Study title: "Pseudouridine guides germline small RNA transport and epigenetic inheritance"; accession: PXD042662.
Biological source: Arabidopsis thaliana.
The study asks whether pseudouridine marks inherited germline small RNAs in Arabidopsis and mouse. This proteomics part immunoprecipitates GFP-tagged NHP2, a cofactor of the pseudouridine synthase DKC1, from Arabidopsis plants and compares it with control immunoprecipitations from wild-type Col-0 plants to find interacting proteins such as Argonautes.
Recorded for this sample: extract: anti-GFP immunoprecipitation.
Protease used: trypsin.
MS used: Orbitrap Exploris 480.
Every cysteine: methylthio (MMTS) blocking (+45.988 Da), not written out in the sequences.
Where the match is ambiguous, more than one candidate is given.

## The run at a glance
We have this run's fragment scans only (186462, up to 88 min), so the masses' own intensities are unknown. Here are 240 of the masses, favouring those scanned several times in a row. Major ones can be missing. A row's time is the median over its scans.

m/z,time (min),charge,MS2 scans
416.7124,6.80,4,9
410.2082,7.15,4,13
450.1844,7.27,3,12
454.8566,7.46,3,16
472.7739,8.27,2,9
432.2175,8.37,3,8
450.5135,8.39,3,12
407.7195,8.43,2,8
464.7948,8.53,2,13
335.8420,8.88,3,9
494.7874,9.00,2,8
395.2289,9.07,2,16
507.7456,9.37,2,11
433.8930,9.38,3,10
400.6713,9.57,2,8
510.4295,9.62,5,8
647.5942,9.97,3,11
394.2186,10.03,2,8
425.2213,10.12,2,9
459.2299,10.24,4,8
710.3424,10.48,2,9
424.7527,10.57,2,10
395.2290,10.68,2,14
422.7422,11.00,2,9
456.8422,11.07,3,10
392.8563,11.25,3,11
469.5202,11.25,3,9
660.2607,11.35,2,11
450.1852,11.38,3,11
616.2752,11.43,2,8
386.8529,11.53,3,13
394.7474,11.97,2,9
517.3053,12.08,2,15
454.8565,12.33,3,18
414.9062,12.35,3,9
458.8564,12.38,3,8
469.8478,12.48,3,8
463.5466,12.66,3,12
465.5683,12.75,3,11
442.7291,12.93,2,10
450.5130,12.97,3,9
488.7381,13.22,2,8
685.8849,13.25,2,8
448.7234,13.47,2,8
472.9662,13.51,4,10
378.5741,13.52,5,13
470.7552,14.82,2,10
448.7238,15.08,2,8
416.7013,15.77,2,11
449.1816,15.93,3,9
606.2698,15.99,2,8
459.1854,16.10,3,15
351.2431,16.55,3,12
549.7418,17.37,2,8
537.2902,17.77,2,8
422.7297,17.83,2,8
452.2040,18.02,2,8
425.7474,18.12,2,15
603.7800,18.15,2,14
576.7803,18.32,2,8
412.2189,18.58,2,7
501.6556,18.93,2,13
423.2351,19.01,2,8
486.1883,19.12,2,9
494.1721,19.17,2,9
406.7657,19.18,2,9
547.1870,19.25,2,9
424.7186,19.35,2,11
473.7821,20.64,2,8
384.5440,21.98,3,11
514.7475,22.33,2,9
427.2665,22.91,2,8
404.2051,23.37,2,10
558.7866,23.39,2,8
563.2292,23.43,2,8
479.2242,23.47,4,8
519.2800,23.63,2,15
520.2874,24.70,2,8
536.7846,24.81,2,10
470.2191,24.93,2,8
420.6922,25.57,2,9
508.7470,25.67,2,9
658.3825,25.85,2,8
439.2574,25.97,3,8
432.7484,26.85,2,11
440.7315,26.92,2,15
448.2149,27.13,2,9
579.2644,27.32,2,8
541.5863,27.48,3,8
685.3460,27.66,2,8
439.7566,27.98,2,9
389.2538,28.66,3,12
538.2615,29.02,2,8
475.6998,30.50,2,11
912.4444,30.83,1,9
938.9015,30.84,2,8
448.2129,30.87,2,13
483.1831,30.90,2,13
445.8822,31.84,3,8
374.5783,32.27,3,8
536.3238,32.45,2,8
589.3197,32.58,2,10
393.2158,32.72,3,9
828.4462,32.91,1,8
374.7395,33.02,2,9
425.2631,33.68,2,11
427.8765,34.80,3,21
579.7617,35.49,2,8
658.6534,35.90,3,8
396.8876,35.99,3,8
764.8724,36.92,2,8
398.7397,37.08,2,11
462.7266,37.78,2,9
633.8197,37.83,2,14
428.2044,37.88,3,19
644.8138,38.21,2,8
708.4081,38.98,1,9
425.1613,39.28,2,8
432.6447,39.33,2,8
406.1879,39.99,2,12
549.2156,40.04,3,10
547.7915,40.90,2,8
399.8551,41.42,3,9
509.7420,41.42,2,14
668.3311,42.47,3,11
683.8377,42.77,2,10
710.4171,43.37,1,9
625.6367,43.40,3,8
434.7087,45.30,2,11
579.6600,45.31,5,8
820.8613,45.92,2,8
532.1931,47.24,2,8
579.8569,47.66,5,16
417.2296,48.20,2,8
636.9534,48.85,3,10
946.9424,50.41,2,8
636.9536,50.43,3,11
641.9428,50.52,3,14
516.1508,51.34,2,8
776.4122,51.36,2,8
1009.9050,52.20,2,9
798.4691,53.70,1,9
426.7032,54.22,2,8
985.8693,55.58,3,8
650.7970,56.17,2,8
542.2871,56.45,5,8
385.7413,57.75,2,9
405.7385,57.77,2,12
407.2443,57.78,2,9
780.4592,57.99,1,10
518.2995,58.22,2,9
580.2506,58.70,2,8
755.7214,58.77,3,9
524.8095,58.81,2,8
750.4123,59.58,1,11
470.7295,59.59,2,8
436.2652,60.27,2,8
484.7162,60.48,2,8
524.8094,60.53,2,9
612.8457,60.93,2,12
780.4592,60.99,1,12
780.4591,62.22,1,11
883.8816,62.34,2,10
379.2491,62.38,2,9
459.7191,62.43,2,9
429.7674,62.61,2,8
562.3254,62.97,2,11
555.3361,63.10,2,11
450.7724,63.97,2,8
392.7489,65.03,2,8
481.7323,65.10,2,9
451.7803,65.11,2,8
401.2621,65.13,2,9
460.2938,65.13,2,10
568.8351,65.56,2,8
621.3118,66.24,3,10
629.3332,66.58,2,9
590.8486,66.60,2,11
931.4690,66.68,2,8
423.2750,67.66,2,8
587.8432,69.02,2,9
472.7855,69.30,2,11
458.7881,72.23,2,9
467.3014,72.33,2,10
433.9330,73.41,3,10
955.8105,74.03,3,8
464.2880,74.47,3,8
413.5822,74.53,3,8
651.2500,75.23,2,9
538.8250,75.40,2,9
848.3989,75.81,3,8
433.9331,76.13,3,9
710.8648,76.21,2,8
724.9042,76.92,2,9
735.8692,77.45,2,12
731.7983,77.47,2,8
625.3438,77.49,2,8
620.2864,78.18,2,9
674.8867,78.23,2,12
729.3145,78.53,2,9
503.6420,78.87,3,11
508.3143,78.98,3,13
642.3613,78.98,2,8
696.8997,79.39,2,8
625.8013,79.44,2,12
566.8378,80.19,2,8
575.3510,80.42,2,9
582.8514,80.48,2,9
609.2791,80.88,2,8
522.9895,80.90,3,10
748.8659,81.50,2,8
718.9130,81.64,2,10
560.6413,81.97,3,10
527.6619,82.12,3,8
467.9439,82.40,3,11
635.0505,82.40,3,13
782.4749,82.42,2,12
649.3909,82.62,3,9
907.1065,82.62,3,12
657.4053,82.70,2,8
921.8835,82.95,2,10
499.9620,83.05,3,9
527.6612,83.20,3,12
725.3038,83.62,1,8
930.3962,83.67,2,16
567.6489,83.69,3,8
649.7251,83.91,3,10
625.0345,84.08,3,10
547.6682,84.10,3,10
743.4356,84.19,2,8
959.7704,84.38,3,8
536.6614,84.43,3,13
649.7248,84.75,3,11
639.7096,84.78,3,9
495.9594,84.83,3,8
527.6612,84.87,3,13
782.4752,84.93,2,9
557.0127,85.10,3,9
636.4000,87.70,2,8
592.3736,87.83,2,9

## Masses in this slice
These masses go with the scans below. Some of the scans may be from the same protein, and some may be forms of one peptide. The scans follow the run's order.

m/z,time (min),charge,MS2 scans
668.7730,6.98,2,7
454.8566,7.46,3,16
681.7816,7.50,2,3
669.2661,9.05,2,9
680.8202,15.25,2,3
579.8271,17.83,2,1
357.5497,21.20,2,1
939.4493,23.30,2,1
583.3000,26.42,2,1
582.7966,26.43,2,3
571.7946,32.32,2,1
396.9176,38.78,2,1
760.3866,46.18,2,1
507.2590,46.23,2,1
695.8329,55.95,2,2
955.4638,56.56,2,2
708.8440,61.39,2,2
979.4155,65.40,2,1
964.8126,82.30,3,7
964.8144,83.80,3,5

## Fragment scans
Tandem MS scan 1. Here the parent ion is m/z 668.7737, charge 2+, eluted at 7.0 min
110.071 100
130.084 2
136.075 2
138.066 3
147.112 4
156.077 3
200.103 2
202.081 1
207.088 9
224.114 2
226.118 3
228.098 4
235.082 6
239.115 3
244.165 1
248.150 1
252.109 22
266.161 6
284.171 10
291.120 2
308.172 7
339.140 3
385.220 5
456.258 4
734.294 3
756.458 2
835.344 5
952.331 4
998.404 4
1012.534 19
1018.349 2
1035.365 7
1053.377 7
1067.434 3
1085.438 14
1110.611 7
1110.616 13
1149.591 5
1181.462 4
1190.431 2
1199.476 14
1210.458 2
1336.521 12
Likeliest peptide: HNSYTCEATHK
Certainty: 0.99
Lower-ranked matches: n/a
Ion assignments: [(110.071, "Imm-H"), (252.109, "b2"), (1085.438, "y9"), (1199.476, "y10"), (284.171, "y2"), (1035.365, "b9-H2O"), (1053.377, "b9"), (266.161, "y2-H2O"), (235.082, "b2-NH3"), (835.344, "y7"), (385.220, "y3"), (147.112, "y1"), (998.404, "y8"), (456.258, "y4"), (952.331, "b8"), (1181.462, "y10-H2O"), (1067.434, "y9-H2O"), (339.140, "b3"), (239.115, "internal-TH"), (734.294, "y6"), (130.084, "y1-NH3"), (136.075, "Imm-Y"), (1190.431, "b10"), (224.114, "a2"), (202.081, "internal-NS")]

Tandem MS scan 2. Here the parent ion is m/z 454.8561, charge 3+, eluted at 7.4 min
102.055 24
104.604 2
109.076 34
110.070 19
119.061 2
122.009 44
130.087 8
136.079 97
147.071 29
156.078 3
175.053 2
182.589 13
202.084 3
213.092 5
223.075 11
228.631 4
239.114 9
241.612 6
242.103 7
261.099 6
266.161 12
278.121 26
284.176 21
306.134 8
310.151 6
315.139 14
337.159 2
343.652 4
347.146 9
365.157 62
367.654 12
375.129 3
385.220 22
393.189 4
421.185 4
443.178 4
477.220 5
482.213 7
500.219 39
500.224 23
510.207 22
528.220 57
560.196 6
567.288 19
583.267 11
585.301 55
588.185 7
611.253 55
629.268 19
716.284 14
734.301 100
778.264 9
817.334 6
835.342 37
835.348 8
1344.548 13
Against scan 1, this peptide measures about 26.01 Da heavier. Shared peaks include scan 1's y2, y3, y6 and y7. Shifted by that mass: that scan's b2 to 278.121, b3 to 365.157.
Likeliest peptide: [+26.0157]-HNSYTCEATHK
Certainty: 0.90
Lower-ranked matches: n/a
Ion assignments: [(734.301, "y6"), (365.157, "b3"), (528.220, "b4"), (611.253, "b5-H2O"), (585.301, "y5"), (835.342, "y7"), (278.121, "b2"), (102.055, "Imm-E"), (500.224, "a4"), (510.207, "b4-H2O"), (385.220, "y3"), (284.176, "y2"), (567.288, "y5-H2O"), (110.070, "Imm-H"), (629.268, "b5"), (315.139, "b5++"), (716.284, "y6-H2O"), (367.654, "y6++"), (266.161, "y2-H2O"), (239.114, "internal-TH"), (347.146, "b3-H2O"), (778.264, "b6"), (130.087, "y1-NH3"), (306.134, "b5-H2O++"), (817.334, "y7-H2O"), (261.099, "b2-NH3"), (310.151, "internal-ATH"), (228.631, "y4++"), (202.084, "internal-NS"), (337.159, "a3")]

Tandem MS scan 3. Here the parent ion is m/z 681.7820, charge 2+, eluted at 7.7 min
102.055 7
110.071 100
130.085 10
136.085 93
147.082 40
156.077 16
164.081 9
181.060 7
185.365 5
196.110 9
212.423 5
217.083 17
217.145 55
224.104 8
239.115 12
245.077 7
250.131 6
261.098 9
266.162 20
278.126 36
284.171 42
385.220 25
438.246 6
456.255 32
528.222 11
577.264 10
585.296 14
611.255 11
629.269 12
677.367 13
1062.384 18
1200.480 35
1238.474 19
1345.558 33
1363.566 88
Same neutral mass as scan 2, in a different charge state and at about the same time. Recurring here: that scan's b2, b4, b5, y2, y3 and y5.
Likeliest peptide: [+26.0157]-HNSYTCEATHK
Certainty: 0.90
Lower-ranked matches: n/a
Ion assignments: [(110.071, "Imm-H"), (136.085, "a1"), (284.171, "y2"), (278.126, "b2"), (456.255, "y4"), (385.220, "y3"), (266.162, "y2-H2O"), (1062.384, "b9-NH3"), (585.296, "y5"), (629.269, "b5"), (239.115, "internal-TH"), (611.255, "b5-H2O"), (528.222, "b4"), (130.085, "y1-NH3"), (164.081, "b1"), (261.098, "b2-NH3"), (102.055, "Imm-E"), (438.246, "y4-H2O"), (250.131, "a2")]

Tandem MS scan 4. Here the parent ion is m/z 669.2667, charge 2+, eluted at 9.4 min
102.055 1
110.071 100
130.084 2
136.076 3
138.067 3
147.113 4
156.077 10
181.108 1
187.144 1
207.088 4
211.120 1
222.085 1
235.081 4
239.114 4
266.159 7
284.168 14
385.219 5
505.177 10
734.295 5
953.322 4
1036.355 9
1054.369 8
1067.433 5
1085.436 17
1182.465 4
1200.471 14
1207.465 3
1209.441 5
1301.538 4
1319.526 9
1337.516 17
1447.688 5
Relative to scan 1, the neutral mass is about 0.99 Da heavier. Recurring here: scan 1's y1, y2, y3, y6 and y9. Shifted by that mass: that scan's b8 to 953.322, b9 to 1054.369, y10 to 1200.471.
Likeliest peptide: HN[+0.9840]SYTCEATHK
Certainty: 0.99
Lower-ranked matches: n/a
Ion assignments: [(110.071, "Imm-H"), (1337.516, "precursor"), (1085.436, "y9"), (284.168, "y2"), (1200.471, "y10"), (1036.355, "b9-H2O"), (1054.369, "b9"), (266.159, "y2-H2O"), (1067.433, "y9-H2O"), (385.219, "y3"), (734.295, "y6"), (235.081, "b2-H2O"), (147.113, "y1"), (1182.465, "y10-H2O"), (953.322, "b8"), (239.114, "internal-TH"), (136.076, "Imm-Y"), (211.120, "internal-TH-CO"), (102.055, "Imm-E")]

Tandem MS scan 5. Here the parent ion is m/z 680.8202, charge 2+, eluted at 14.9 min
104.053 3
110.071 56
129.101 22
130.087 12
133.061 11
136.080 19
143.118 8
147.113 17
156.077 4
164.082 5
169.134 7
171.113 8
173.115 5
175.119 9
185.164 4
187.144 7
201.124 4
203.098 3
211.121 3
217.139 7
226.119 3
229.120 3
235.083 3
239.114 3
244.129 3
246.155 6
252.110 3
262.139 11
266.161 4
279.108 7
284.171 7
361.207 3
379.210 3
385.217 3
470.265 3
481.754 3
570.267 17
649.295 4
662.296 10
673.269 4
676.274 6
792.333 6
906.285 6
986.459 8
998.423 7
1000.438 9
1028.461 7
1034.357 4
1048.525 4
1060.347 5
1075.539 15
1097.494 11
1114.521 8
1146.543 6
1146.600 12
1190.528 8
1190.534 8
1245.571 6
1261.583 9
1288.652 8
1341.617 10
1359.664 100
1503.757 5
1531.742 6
Likeliest peptide: VACGTNHTVAVDK
Certainty: 0.99
Lower-ranked matches: n/a
Ion assignments: [(110.071, "Imm-H"), (129.101, "y1-H2O"), (147.113, "y1"), (130.087, "y1-NH3"), (262.139, "y2"), (1261.583, "y12"), (1000.438, "b10"), (171.113, "b2"), (1190.528, "y11"), (143.118, "a2"), (361.207, "y3"), (244.129, "y2-H2O"), (385.217, "y7++")]

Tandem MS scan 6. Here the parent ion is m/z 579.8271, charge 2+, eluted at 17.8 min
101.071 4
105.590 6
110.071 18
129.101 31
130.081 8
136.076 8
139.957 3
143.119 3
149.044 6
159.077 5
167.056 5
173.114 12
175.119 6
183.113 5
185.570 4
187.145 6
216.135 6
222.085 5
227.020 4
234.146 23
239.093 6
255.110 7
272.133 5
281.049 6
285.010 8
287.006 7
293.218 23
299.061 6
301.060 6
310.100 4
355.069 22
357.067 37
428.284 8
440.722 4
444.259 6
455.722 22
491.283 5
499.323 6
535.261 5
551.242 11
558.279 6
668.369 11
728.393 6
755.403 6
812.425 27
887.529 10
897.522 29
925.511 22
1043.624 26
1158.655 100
Likeliest peptide: DRPTVVSGLSK
Certainty: 0.99
Lower-ranked matches: n/a
Ion assignments: [(1158.655, "precursor"), (129.101, "y1-H2O"), (812.425, "b8"), (1043.624, "y10"), (234.146, "y2"), (925.511, "b9"), (668.369, "b6"), (887.529, "y9"), (255.110, "b2-NH3"), (755.403, "b7"), (216.135, "y2-H2O"), (444.259, "y9++"), (272.133, "b2"), (491.283, "y5")]

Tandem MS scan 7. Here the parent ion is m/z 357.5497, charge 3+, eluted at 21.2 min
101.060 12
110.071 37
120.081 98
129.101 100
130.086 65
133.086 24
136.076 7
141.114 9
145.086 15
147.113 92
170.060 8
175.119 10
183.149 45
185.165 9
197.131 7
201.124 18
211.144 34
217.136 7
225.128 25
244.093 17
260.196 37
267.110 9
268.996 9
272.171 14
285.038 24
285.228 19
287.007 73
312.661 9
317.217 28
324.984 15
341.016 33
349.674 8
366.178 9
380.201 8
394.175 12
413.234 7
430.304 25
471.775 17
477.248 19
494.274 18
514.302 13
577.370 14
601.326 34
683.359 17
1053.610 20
Likeliest peptide: KVEHFLGIK
Certainty: 0.99
Lower-ranked matches: n/a
Ion assignments: [(129.101, "y1-H2O"), (120.081, "Imm-F"), (147.113, "y1"), (130.086, "y1-NH3"), (110.071, "Imm-H"), (260.196, "y2"), (211.144, "b2-NH3"), (317.217, "y3"), (430.304, "y4"), (477.248, "b4-NH3"), (494.274, "b4"), (471.775, "y8++"), (577.370, "y5"), (366.178, "internal-VEH"), (312.661, "b5-NH3++"), (267.110, "internal-EH"), (413.234, "y7-H2O++")]

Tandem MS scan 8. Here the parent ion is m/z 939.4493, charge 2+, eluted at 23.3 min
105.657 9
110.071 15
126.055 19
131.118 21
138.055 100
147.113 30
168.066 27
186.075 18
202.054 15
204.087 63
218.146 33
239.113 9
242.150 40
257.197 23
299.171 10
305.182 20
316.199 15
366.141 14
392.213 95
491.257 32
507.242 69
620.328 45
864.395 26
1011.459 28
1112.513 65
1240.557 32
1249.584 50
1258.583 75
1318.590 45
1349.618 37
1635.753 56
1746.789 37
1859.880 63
Likeliest peptide: IQGQTTHTFEDLN[+0.9840]SSAK
Certainty: 0.99
Lower-ranked matches: n/a
Ion assignments: [(392.213, "y4"), (1258.583, "b11"), (507.242, "y5"), (1112.513, "y10"), (1249.584, "y11"), (620.328, "y6"), (242.150, "b2"), (1746.789, "y16-H2O"), (1240.557, "b11-H2O"), (147.113, "y1"), (1011.459, "y9"), (864.395, "y8"), (305.182, "y3"), (110.071, "Imm-H"), (299.171, "b3"), (239.113, "internal-TH")]

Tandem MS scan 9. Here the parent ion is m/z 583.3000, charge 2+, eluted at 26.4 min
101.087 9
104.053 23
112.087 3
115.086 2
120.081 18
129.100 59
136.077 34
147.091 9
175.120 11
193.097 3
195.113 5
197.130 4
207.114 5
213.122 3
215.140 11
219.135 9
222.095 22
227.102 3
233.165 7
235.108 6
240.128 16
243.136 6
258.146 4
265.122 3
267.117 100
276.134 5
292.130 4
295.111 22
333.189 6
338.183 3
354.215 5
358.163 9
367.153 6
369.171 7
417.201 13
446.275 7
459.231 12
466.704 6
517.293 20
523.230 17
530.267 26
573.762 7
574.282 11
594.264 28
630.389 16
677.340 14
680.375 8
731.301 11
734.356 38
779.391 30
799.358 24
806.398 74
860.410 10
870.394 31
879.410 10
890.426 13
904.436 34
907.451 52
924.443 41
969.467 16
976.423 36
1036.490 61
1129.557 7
Likeliest peptide: KEQCLALGTR via the M+1 peak
Certainty: 0.99
Lower-ranked matches: n/a
Ion assignments: [(1036.490, "y9"), (907.451, "y8"), (779.391, "y7"), (630.389, "y6"), (890.426, "y8-NH3"), (175.120, "y1"), (574.282, "precursor-NH3++"), (446.275, "y4"), (333.189, "y3"), (258.146, "b2"), (112.087, "Imm-R-NH3")]

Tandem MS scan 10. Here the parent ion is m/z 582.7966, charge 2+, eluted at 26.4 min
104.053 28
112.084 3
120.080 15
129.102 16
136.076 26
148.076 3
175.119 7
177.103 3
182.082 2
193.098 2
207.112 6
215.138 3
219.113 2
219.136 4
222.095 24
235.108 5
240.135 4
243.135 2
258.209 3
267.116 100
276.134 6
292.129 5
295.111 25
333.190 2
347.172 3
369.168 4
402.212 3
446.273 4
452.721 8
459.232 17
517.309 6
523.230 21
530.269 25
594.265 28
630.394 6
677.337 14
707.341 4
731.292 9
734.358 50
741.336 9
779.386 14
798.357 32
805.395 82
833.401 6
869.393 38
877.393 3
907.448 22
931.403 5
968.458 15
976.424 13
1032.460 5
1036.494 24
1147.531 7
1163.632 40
Likeliest peptide: KEQCLALGTR
Certainty: 0.90
Lower-ranked matches: n/a
Ion assignments: [(1036.494, "y9"), (907.448, "y8"), (779.386, "y7"), (175.119, "y1"), (630.394, "y6"), (517.309, "y5"), (240.135, "b2-H2O"), (446.273, "y4"), (333.190, "y3")]

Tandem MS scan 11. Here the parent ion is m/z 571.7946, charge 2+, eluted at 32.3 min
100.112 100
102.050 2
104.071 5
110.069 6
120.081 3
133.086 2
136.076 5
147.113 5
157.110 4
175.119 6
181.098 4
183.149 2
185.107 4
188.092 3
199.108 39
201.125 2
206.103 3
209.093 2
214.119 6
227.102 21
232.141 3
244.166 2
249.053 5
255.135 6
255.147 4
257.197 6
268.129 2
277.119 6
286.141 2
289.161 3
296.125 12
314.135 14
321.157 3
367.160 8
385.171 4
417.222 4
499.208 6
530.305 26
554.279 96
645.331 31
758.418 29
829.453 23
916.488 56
Likeliest peptide: [+26.0157]-EASALDLQNR
Certainty: 0.85
Lower-ranked matches: other - 0.15
Ion assignments: [(916.488, "y8"), (199.108, "a2"), (645.331, "y5"), (758.418, "y6"), (530.305, "y4"), (829.453, "y7"), (227.102, "b2"), (314.135, "b3"), (296.125, "b3-H2O"), (367.160, "b4-H2O"), (175.119, "y1"), (417.222, "y3"), (157.110, "y1-H2O"), (385.171, "b4"), (289.161, "y2"), (286.141, "a3"), (209.093, "b2-H2O")]

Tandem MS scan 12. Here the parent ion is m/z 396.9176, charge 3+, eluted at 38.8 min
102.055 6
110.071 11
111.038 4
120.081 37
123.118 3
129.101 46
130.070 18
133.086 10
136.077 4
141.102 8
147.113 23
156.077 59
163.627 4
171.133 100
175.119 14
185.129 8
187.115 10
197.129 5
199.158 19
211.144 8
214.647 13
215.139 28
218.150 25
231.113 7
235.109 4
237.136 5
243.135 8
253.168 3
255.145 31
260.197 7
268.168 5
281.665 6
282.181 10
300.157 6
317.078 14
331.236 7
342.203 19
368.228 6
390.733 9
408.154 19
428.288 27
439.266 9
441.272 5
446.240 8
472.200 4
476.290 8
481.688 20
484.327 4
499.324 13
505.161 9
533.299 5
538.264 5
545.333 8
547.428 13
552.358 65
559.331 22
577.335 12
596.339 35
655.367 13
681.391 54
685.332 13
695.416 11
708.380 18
Likeliest peptide: KYAITLAPIAK
Certainty: 0.99
Lower-ranked matches: n/a
Ion assignments: [(129.101, "y1-H2O"), (428.288, "y4"), (218.150, "y2"), (147.113, "y1"), (559.331, "b5-H2O"), (499.324, "y5"), (214.647, "y4++"), (577.335, "b5"), (476.290, "b4"), (331.236, "y3"), (136.077, "Imm-Y")]

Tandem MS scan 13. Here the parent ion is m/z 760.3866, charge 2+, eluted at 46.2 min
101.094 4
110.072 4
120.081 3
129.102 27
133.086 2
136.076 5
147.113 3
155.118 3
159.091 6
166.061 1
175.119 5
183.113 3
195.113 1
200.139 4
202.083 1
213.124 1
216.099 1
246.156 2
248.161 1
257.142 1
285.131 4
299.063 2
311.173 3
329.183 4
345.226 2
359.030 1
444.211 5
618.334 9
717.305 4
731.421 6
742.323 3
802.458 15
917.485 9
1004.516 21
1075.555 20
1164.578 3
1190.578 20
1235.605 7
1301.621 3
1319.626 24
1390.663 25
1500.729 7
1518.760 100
Likeliest peptide: KAEDASDALSWVAR via the M+1 peak
Certainty: 0.90
Lower-ranked matches: n/a
Ion assignments: [(1518.760, "precursor"), (1390.663, "y13"), (1319.626, "y12"), (1004.516, "y9"), (1190.578, "y11"), (1075.555, "y10"), (802.458, "y7"), (917.485, "y8"), (618.334, "y5"), (731.421, "y6"), (159.091, "Imm-W"), (175.119, "y1"), (444.211, "b4"), (200.139, "b2"), (329.183, "b3"), (717.305, "b7"), (1301.621, "y12-H2O"), (311.173, "b3-H2O"), (183.113, "b2-NH3"), (246.156, "y2"), (345.226, "y3")]

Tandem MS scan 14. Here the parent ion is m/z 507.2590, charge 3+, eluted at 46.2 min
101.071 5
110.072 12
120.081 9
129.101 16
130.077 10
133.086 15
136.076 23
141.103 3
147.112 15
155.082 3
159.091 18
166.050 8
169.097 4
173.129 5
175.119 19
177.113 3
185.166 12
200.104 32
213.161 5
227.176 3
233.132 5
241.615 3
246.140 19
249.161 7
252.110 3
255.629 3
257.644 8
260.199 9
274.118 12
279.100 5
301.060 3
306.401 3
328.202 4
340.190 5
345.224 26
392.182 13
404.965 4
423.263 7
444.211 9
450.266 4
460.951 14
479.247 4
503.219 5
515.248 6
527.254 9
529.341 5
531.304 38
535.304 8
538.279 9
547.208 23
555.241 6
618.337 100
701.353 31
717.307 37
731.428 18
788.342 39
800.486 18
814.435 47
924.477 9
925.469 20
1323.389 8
Likeliest peptide: KAEDASDALSWVAR via the M+1 peak
Certainty: 0.99
Lower-ranked matches: n/a
Ion assignments: [(618.337, "y5"), (788.342, "b8"), (531.304, "y4"), (717.307, "b7"), (345.224, "y3"), (175.119, "y1"), (159.091, "Imm-W"), (274.118, "internal-SW"), (444.211, "b4"), (538.279, "y10++"), (257.644, "y4-NH3++"), (515.248, "b5"), (328.202, "y3-NH3")]

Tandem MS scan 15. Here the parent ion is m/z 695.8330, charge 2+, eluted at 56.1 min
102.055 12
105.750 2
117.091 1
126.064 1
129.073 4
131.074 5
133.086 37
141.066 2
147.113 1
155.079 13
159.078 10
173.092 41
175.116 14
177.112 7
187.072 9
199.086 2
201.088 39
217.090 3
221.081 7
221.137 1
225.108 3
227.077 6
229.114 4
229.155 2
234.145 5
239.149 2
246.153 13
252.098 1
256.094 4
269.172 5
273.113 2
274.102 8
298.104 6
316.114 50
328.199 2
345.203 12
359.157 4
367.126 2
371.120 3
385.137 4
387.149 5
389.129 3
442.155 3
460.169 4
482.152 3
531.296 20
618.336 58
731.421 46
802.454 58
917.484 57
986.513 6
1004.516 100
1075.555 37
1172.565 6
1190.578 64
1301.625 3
Likeliest peptide: AEDASDALSWVAR
Certainty: 0.99
Lower-ranked matches: n/a
Ion assignments: [(1004.516, "y9"), (1190.578, "y11"), (802.454, "y7"), (618.336, "y5"), (917.484, "y8"), (316.114, "b3"), (731.421, "y6"), (173.092, "a2"), (201.088, "b2"), (1075.555, "y10"), (531.296, "y4"), (175.116, "y1"), (246.153, "y2"), (102.055, "Imm-E"), (159.078, "internal-AS"), (187.072, "internal-DA"), (274.102, "internal-DAS"), (1172.565, "y11-H2O"), (986.513, "y9-H2O"), (298.104, "b3-H2O"), (387.149, "b4"), (359.157, "a4"), (256.094, "internal-DAS-H2O"), (389.129, "internal-DASD"), (1301.625, "y12-H2O"), (328.199, "y3-NH3"), (141.066, "internal-AS-H2O")]

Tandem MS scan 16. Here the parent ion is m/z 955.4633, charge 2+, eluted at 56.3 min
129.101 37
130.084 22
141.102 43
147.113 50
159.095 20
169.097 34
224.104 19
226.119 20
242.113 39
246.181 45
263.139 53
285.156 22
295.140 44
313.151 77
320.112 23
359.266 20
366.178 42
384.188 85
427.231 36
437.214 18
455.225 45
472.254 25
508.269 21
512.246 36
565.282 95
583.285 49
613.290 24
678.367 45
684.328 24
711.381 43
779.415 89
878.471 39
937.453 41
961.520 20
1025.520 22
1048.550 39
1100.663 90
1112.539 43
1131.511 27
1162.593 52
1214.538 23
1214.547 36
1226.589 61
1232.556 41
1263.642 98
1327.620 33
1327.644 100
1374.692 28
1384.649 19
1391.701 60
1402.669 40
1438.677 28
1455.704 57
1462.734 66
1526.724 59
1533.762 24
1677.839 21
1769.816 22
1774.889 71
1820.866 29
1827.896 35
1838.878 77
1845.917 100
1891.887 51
Likeliest peptide: APGSAAQTNSM[+15.9949]VTLGCLVK
Certainty: 0.99
Lower-ranked matches: n/a
Ion assignments: [(1327.644, "y12"), (1263.642, "y12-CH4SO"), (565.282, "y5"), (779.415, "y7"), (384.188, "b5"), (1838.878, "y18"), (313.151, "b4"), (1774.889, "y18-CH4SO"), (1462.734, "y14-CH4SO"), (1226.589, "y11"), (1391.701, "y13-CH4SO"), (1526.724, "y14"), (1455.704, "y13"), (1162.593, "y11-CH4SO"), (147.113, "y1"), (583.285, "b7"), (678.367, "y6"), (246.181, "y2"), (455.225, "b6"), (295.140, "b4-H2O"), (1112.539, "y10"), (141.102, "a2"), (366.178, "b5-H2O"), (1232.556, "b13"), (1402.669, "b15"), (242.113, "internal-PGS"), (1048.550, "y10-CH4SO"), (129.101, "y1-H2O"), (1214.547, "b13-H2O"), (427.231, "a6"), (512.246, "internal-PGSAAQ"), (169.097, "b2"), (1327.620, "b14-H2O"), (1820.866, "y18-H2O"), (1438.677, "y13-NH3"), (1131.511, "b12"), (684.328, "b8"), (320.112, "internal-LGC"), (285.156, "a4"), (1025.520, "y9"), (130.084, "y1-NH3"), (508.269, "y4"), (1677.839, "y17-CH4SO"), (359.266, "y3"), (226.119, "b3"), (961.520, "y9-CH4SO"), (1384.649, "b15-H2O"), (224.104, "internal-PGS-H2O"), (437.214, "b6-H2O")]

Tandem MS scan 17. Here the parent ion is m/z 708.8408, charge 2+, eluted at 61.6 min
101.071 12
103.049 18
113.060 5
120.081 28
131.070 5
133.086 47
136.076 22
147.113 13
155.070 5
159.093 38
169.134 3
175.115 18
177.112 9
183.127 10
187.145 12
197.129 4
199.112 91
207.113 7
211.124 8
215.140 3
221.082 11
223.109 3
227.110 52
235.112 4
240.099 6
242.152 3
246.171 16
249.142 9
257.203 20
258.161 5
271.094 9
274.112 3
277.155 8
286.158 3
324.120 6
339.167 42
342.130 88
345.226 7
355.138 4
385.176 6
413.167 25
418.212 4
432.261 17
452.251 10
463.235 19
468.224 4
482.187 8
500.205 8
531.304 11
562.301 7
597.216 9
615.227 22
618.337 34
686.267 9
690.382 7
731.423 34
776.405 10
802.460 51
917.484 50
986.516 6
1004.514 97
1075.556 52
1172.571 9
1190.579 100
Relative to scan 15, the neutral mass is about 26.02 Da heavier. Recurring here: that scan's y4, y5, y6, y7, y8, y9, y10 and y11. Shifted by that mass: scan 15's b3 to 342.130, b4 to 413.167.
Likeliest peptide: [+26.0157]-AEDASDALSWVAR
Certainty: 0.85
Lower-ranked matches: other - 0.15
Ion assignments: [(1190.579, "y11"), (1004.514, "y9"), (342.130, "b3"), (1075.556, "y10"), (802.460, "y7"), (917.484, "y8"), (159.093, "Imm-W"), (618.337, "y5"), (731.423, "y6"), (413.167, "b4"), (615.227, "b6"), (531.304, "y4"), (1172.571, "y11-H2O"), (686.267, "b7"), (597.216, "b6-H2O"), (500.205, "b5"), (482.187, "b5-H2O"), (345.226, "y3"), (324.120, "b3-H2O"), (986.516, "y9-H2O"), (258.161, "internal-WV-CO"), (286.158, "internal-WV")]

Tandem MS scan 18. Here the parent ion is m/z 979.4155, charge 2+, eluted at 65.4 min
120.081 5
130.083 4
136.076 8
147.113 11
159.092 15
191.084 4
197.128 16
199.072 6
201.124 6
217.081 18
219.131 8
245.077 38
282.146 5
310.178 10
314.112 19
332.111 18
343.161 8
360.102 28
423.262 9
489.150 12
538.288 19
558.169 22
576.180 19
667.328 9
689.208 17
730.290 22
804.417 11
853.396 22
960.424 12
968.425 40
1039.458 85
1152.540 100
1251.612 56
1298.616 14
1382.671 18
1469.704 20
Likeliest peptide: DEDESMVLADDAEDLYK
Certainty: 0.99
Lower-ranked matches: n/a
Ion assignments: [(1152.540, "y10"), (1039.458, "y9"), (1251.612, "y11"), (968.425, "y8"), (245.077, "b2"), (360.102, "b3"), (558.169, "b5-H2O"), (853.396, "y7"), (1469.704, "y13"), (576.180, "b5"), (538.288, "y4"), (1382.671, "y12"), (332.111, "a3"), (217.081, "a2"), (689.208, "b6-H2O"), (489.150, "b4"), (147.113, "y1"), (310.178, "y2"), (667.328, "y5"), (423.262, "y3"), (136.076, "Imm-Y")]

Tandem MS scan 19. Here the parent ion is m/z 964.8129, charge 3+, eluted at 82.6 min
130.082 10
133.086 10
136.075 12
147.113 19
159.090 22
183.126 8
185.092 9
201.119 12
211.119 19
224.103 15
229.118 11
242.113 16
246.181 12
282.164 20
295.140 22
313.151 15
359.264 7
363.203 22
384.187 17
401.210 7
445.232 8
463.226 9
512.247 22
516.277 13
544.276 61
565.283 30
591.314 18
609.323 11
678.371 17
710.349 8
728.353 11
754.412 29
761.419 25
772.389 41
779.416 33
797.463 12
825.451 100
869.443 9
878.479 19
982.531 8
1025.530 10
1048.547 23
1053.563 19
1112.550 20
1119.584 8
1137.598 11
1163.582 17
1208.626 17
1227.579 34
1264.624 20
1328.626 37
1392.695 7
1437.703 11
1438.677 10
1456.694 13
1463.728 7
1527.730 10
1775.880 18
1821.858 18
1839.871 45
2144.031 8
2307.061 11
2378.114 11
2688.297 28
Likeliest peptide: QVHPDIGISSKAMGIMN[+0.9840]SFINDIFEK
Certainty: 0.60
Lower-ranked matches: other - 0.40
Ion assignments: [(1227.579, "y10"), (1112.550, "y9"), (1264.624, "y23++"), (878.479, "y7"), (147.113, "y1"), (1025.530, "y8")]

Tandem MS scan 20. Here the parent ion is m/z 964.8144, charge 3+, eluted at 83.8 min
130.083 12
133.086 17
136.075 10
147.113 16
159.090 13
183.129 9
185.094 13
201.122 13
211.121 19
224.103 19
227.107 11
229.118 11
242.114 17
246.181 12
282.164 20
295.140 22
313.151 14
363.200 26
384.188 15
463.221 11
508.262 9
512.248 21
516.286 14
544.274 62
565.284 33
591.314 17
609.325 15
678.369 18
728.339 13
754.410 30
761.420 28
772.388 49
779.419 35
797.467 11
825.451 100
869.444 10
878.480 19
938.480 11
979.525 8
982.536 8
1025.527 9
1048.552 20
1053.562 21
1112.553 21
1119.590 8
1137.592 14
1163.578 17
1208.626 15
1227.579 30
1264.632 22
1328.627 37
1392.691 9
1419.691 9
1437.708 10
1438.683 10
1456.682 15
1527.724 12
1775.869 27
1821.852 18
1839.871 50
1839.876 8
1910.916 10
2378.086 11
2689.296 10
Likeliest peptide: QVHPDIGISSKAMGIMN[+0.9840]SFINDIFEK
Certainty: 0.50
Lower-ranked matches: other - 0.50
Ion assignments: [(1227.579, "y10"), (1264.632, "y23++"), (1112.553, "y9"), (147.113, "y1"), (1025.527, "y8")]

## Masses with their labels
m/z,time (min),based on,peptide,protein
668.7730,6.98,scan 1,HNSYTCEATHK,-
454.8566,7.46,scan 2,[+26.0157]-HNSYTCEATHK,-
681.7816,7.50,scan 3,[+26.0157]-HNSYTCEATHK,-
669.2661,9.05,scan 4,HN[+0.9840]SYTCEATHK,-
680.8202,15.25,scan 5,VACGTNHTVAVDK,Regulator of chromosome condensation (RCC1) family protein (F4HQZ1)
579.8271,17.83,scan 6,DRPTVVSGLSK,Regulator of chromosome condensation (RCC1) family protein (F4HQZ1)
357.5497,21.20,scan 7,KVEHFLGIK,DOT2
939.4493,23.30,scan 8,IQGQTTHTFEDLN[+0.9840]SSAK,DOT2
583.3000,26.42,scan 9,KEQCLALGTR via the M+1 peak,psaD1 (or a close relative)
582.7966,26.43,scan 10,KEQCLALGTR,psaD1 (or a close relative)
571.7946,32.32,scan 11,[+26.0157]-EASALDLQNR,DOT2
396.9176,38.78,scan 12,KYAITLAPIAK,At5g08180
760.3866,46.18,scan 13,KAEDASDALSWVAR via the M+1 peak,DOT2
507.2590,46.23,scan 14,KAEDASDALSWVAR via the M+1 peak,DOT2
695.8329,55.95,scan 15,AEDASDALSWVAR,DOT2
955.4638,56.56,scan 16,APGSAAQTNSM[+15.9949]VTLGCLVK,-
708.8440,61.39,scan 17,[+26.0157]-AEDASDALSWVAR,DOT2
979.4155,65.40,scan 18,DEDESMVLADDAEDLYK,DOT2
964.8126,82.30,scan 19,QVHPDIGISSKAMGIMN[+0.9840]SFINDIFEK (uncertain),"At2g28720 (or a close relative), if the peptide is right"
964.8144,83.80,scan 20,QVHPDIGISSKAMGIMN[+0.9840]SFINDIFEK (uncertain),"At2g28720 (or a close relative), if the peptide is right"

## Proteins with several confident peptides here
- Scans 5 and 6: 2 peptides of Regulator of chromosome condensation (RCC1) family protein (At1g19880, F4HQZ1). These scans cover residues 99-109 and 240-252 of its 538 residues.
- Scans 7, 8, 11, 13, 14, 15, 17 and 18: 6 peptides of SART-1 family protein DOT2 (DOT2, Q9LFE0). These scans cover residues 172-181, 192-205, 362-378, 478-494 and 795-803 of its 820 residues.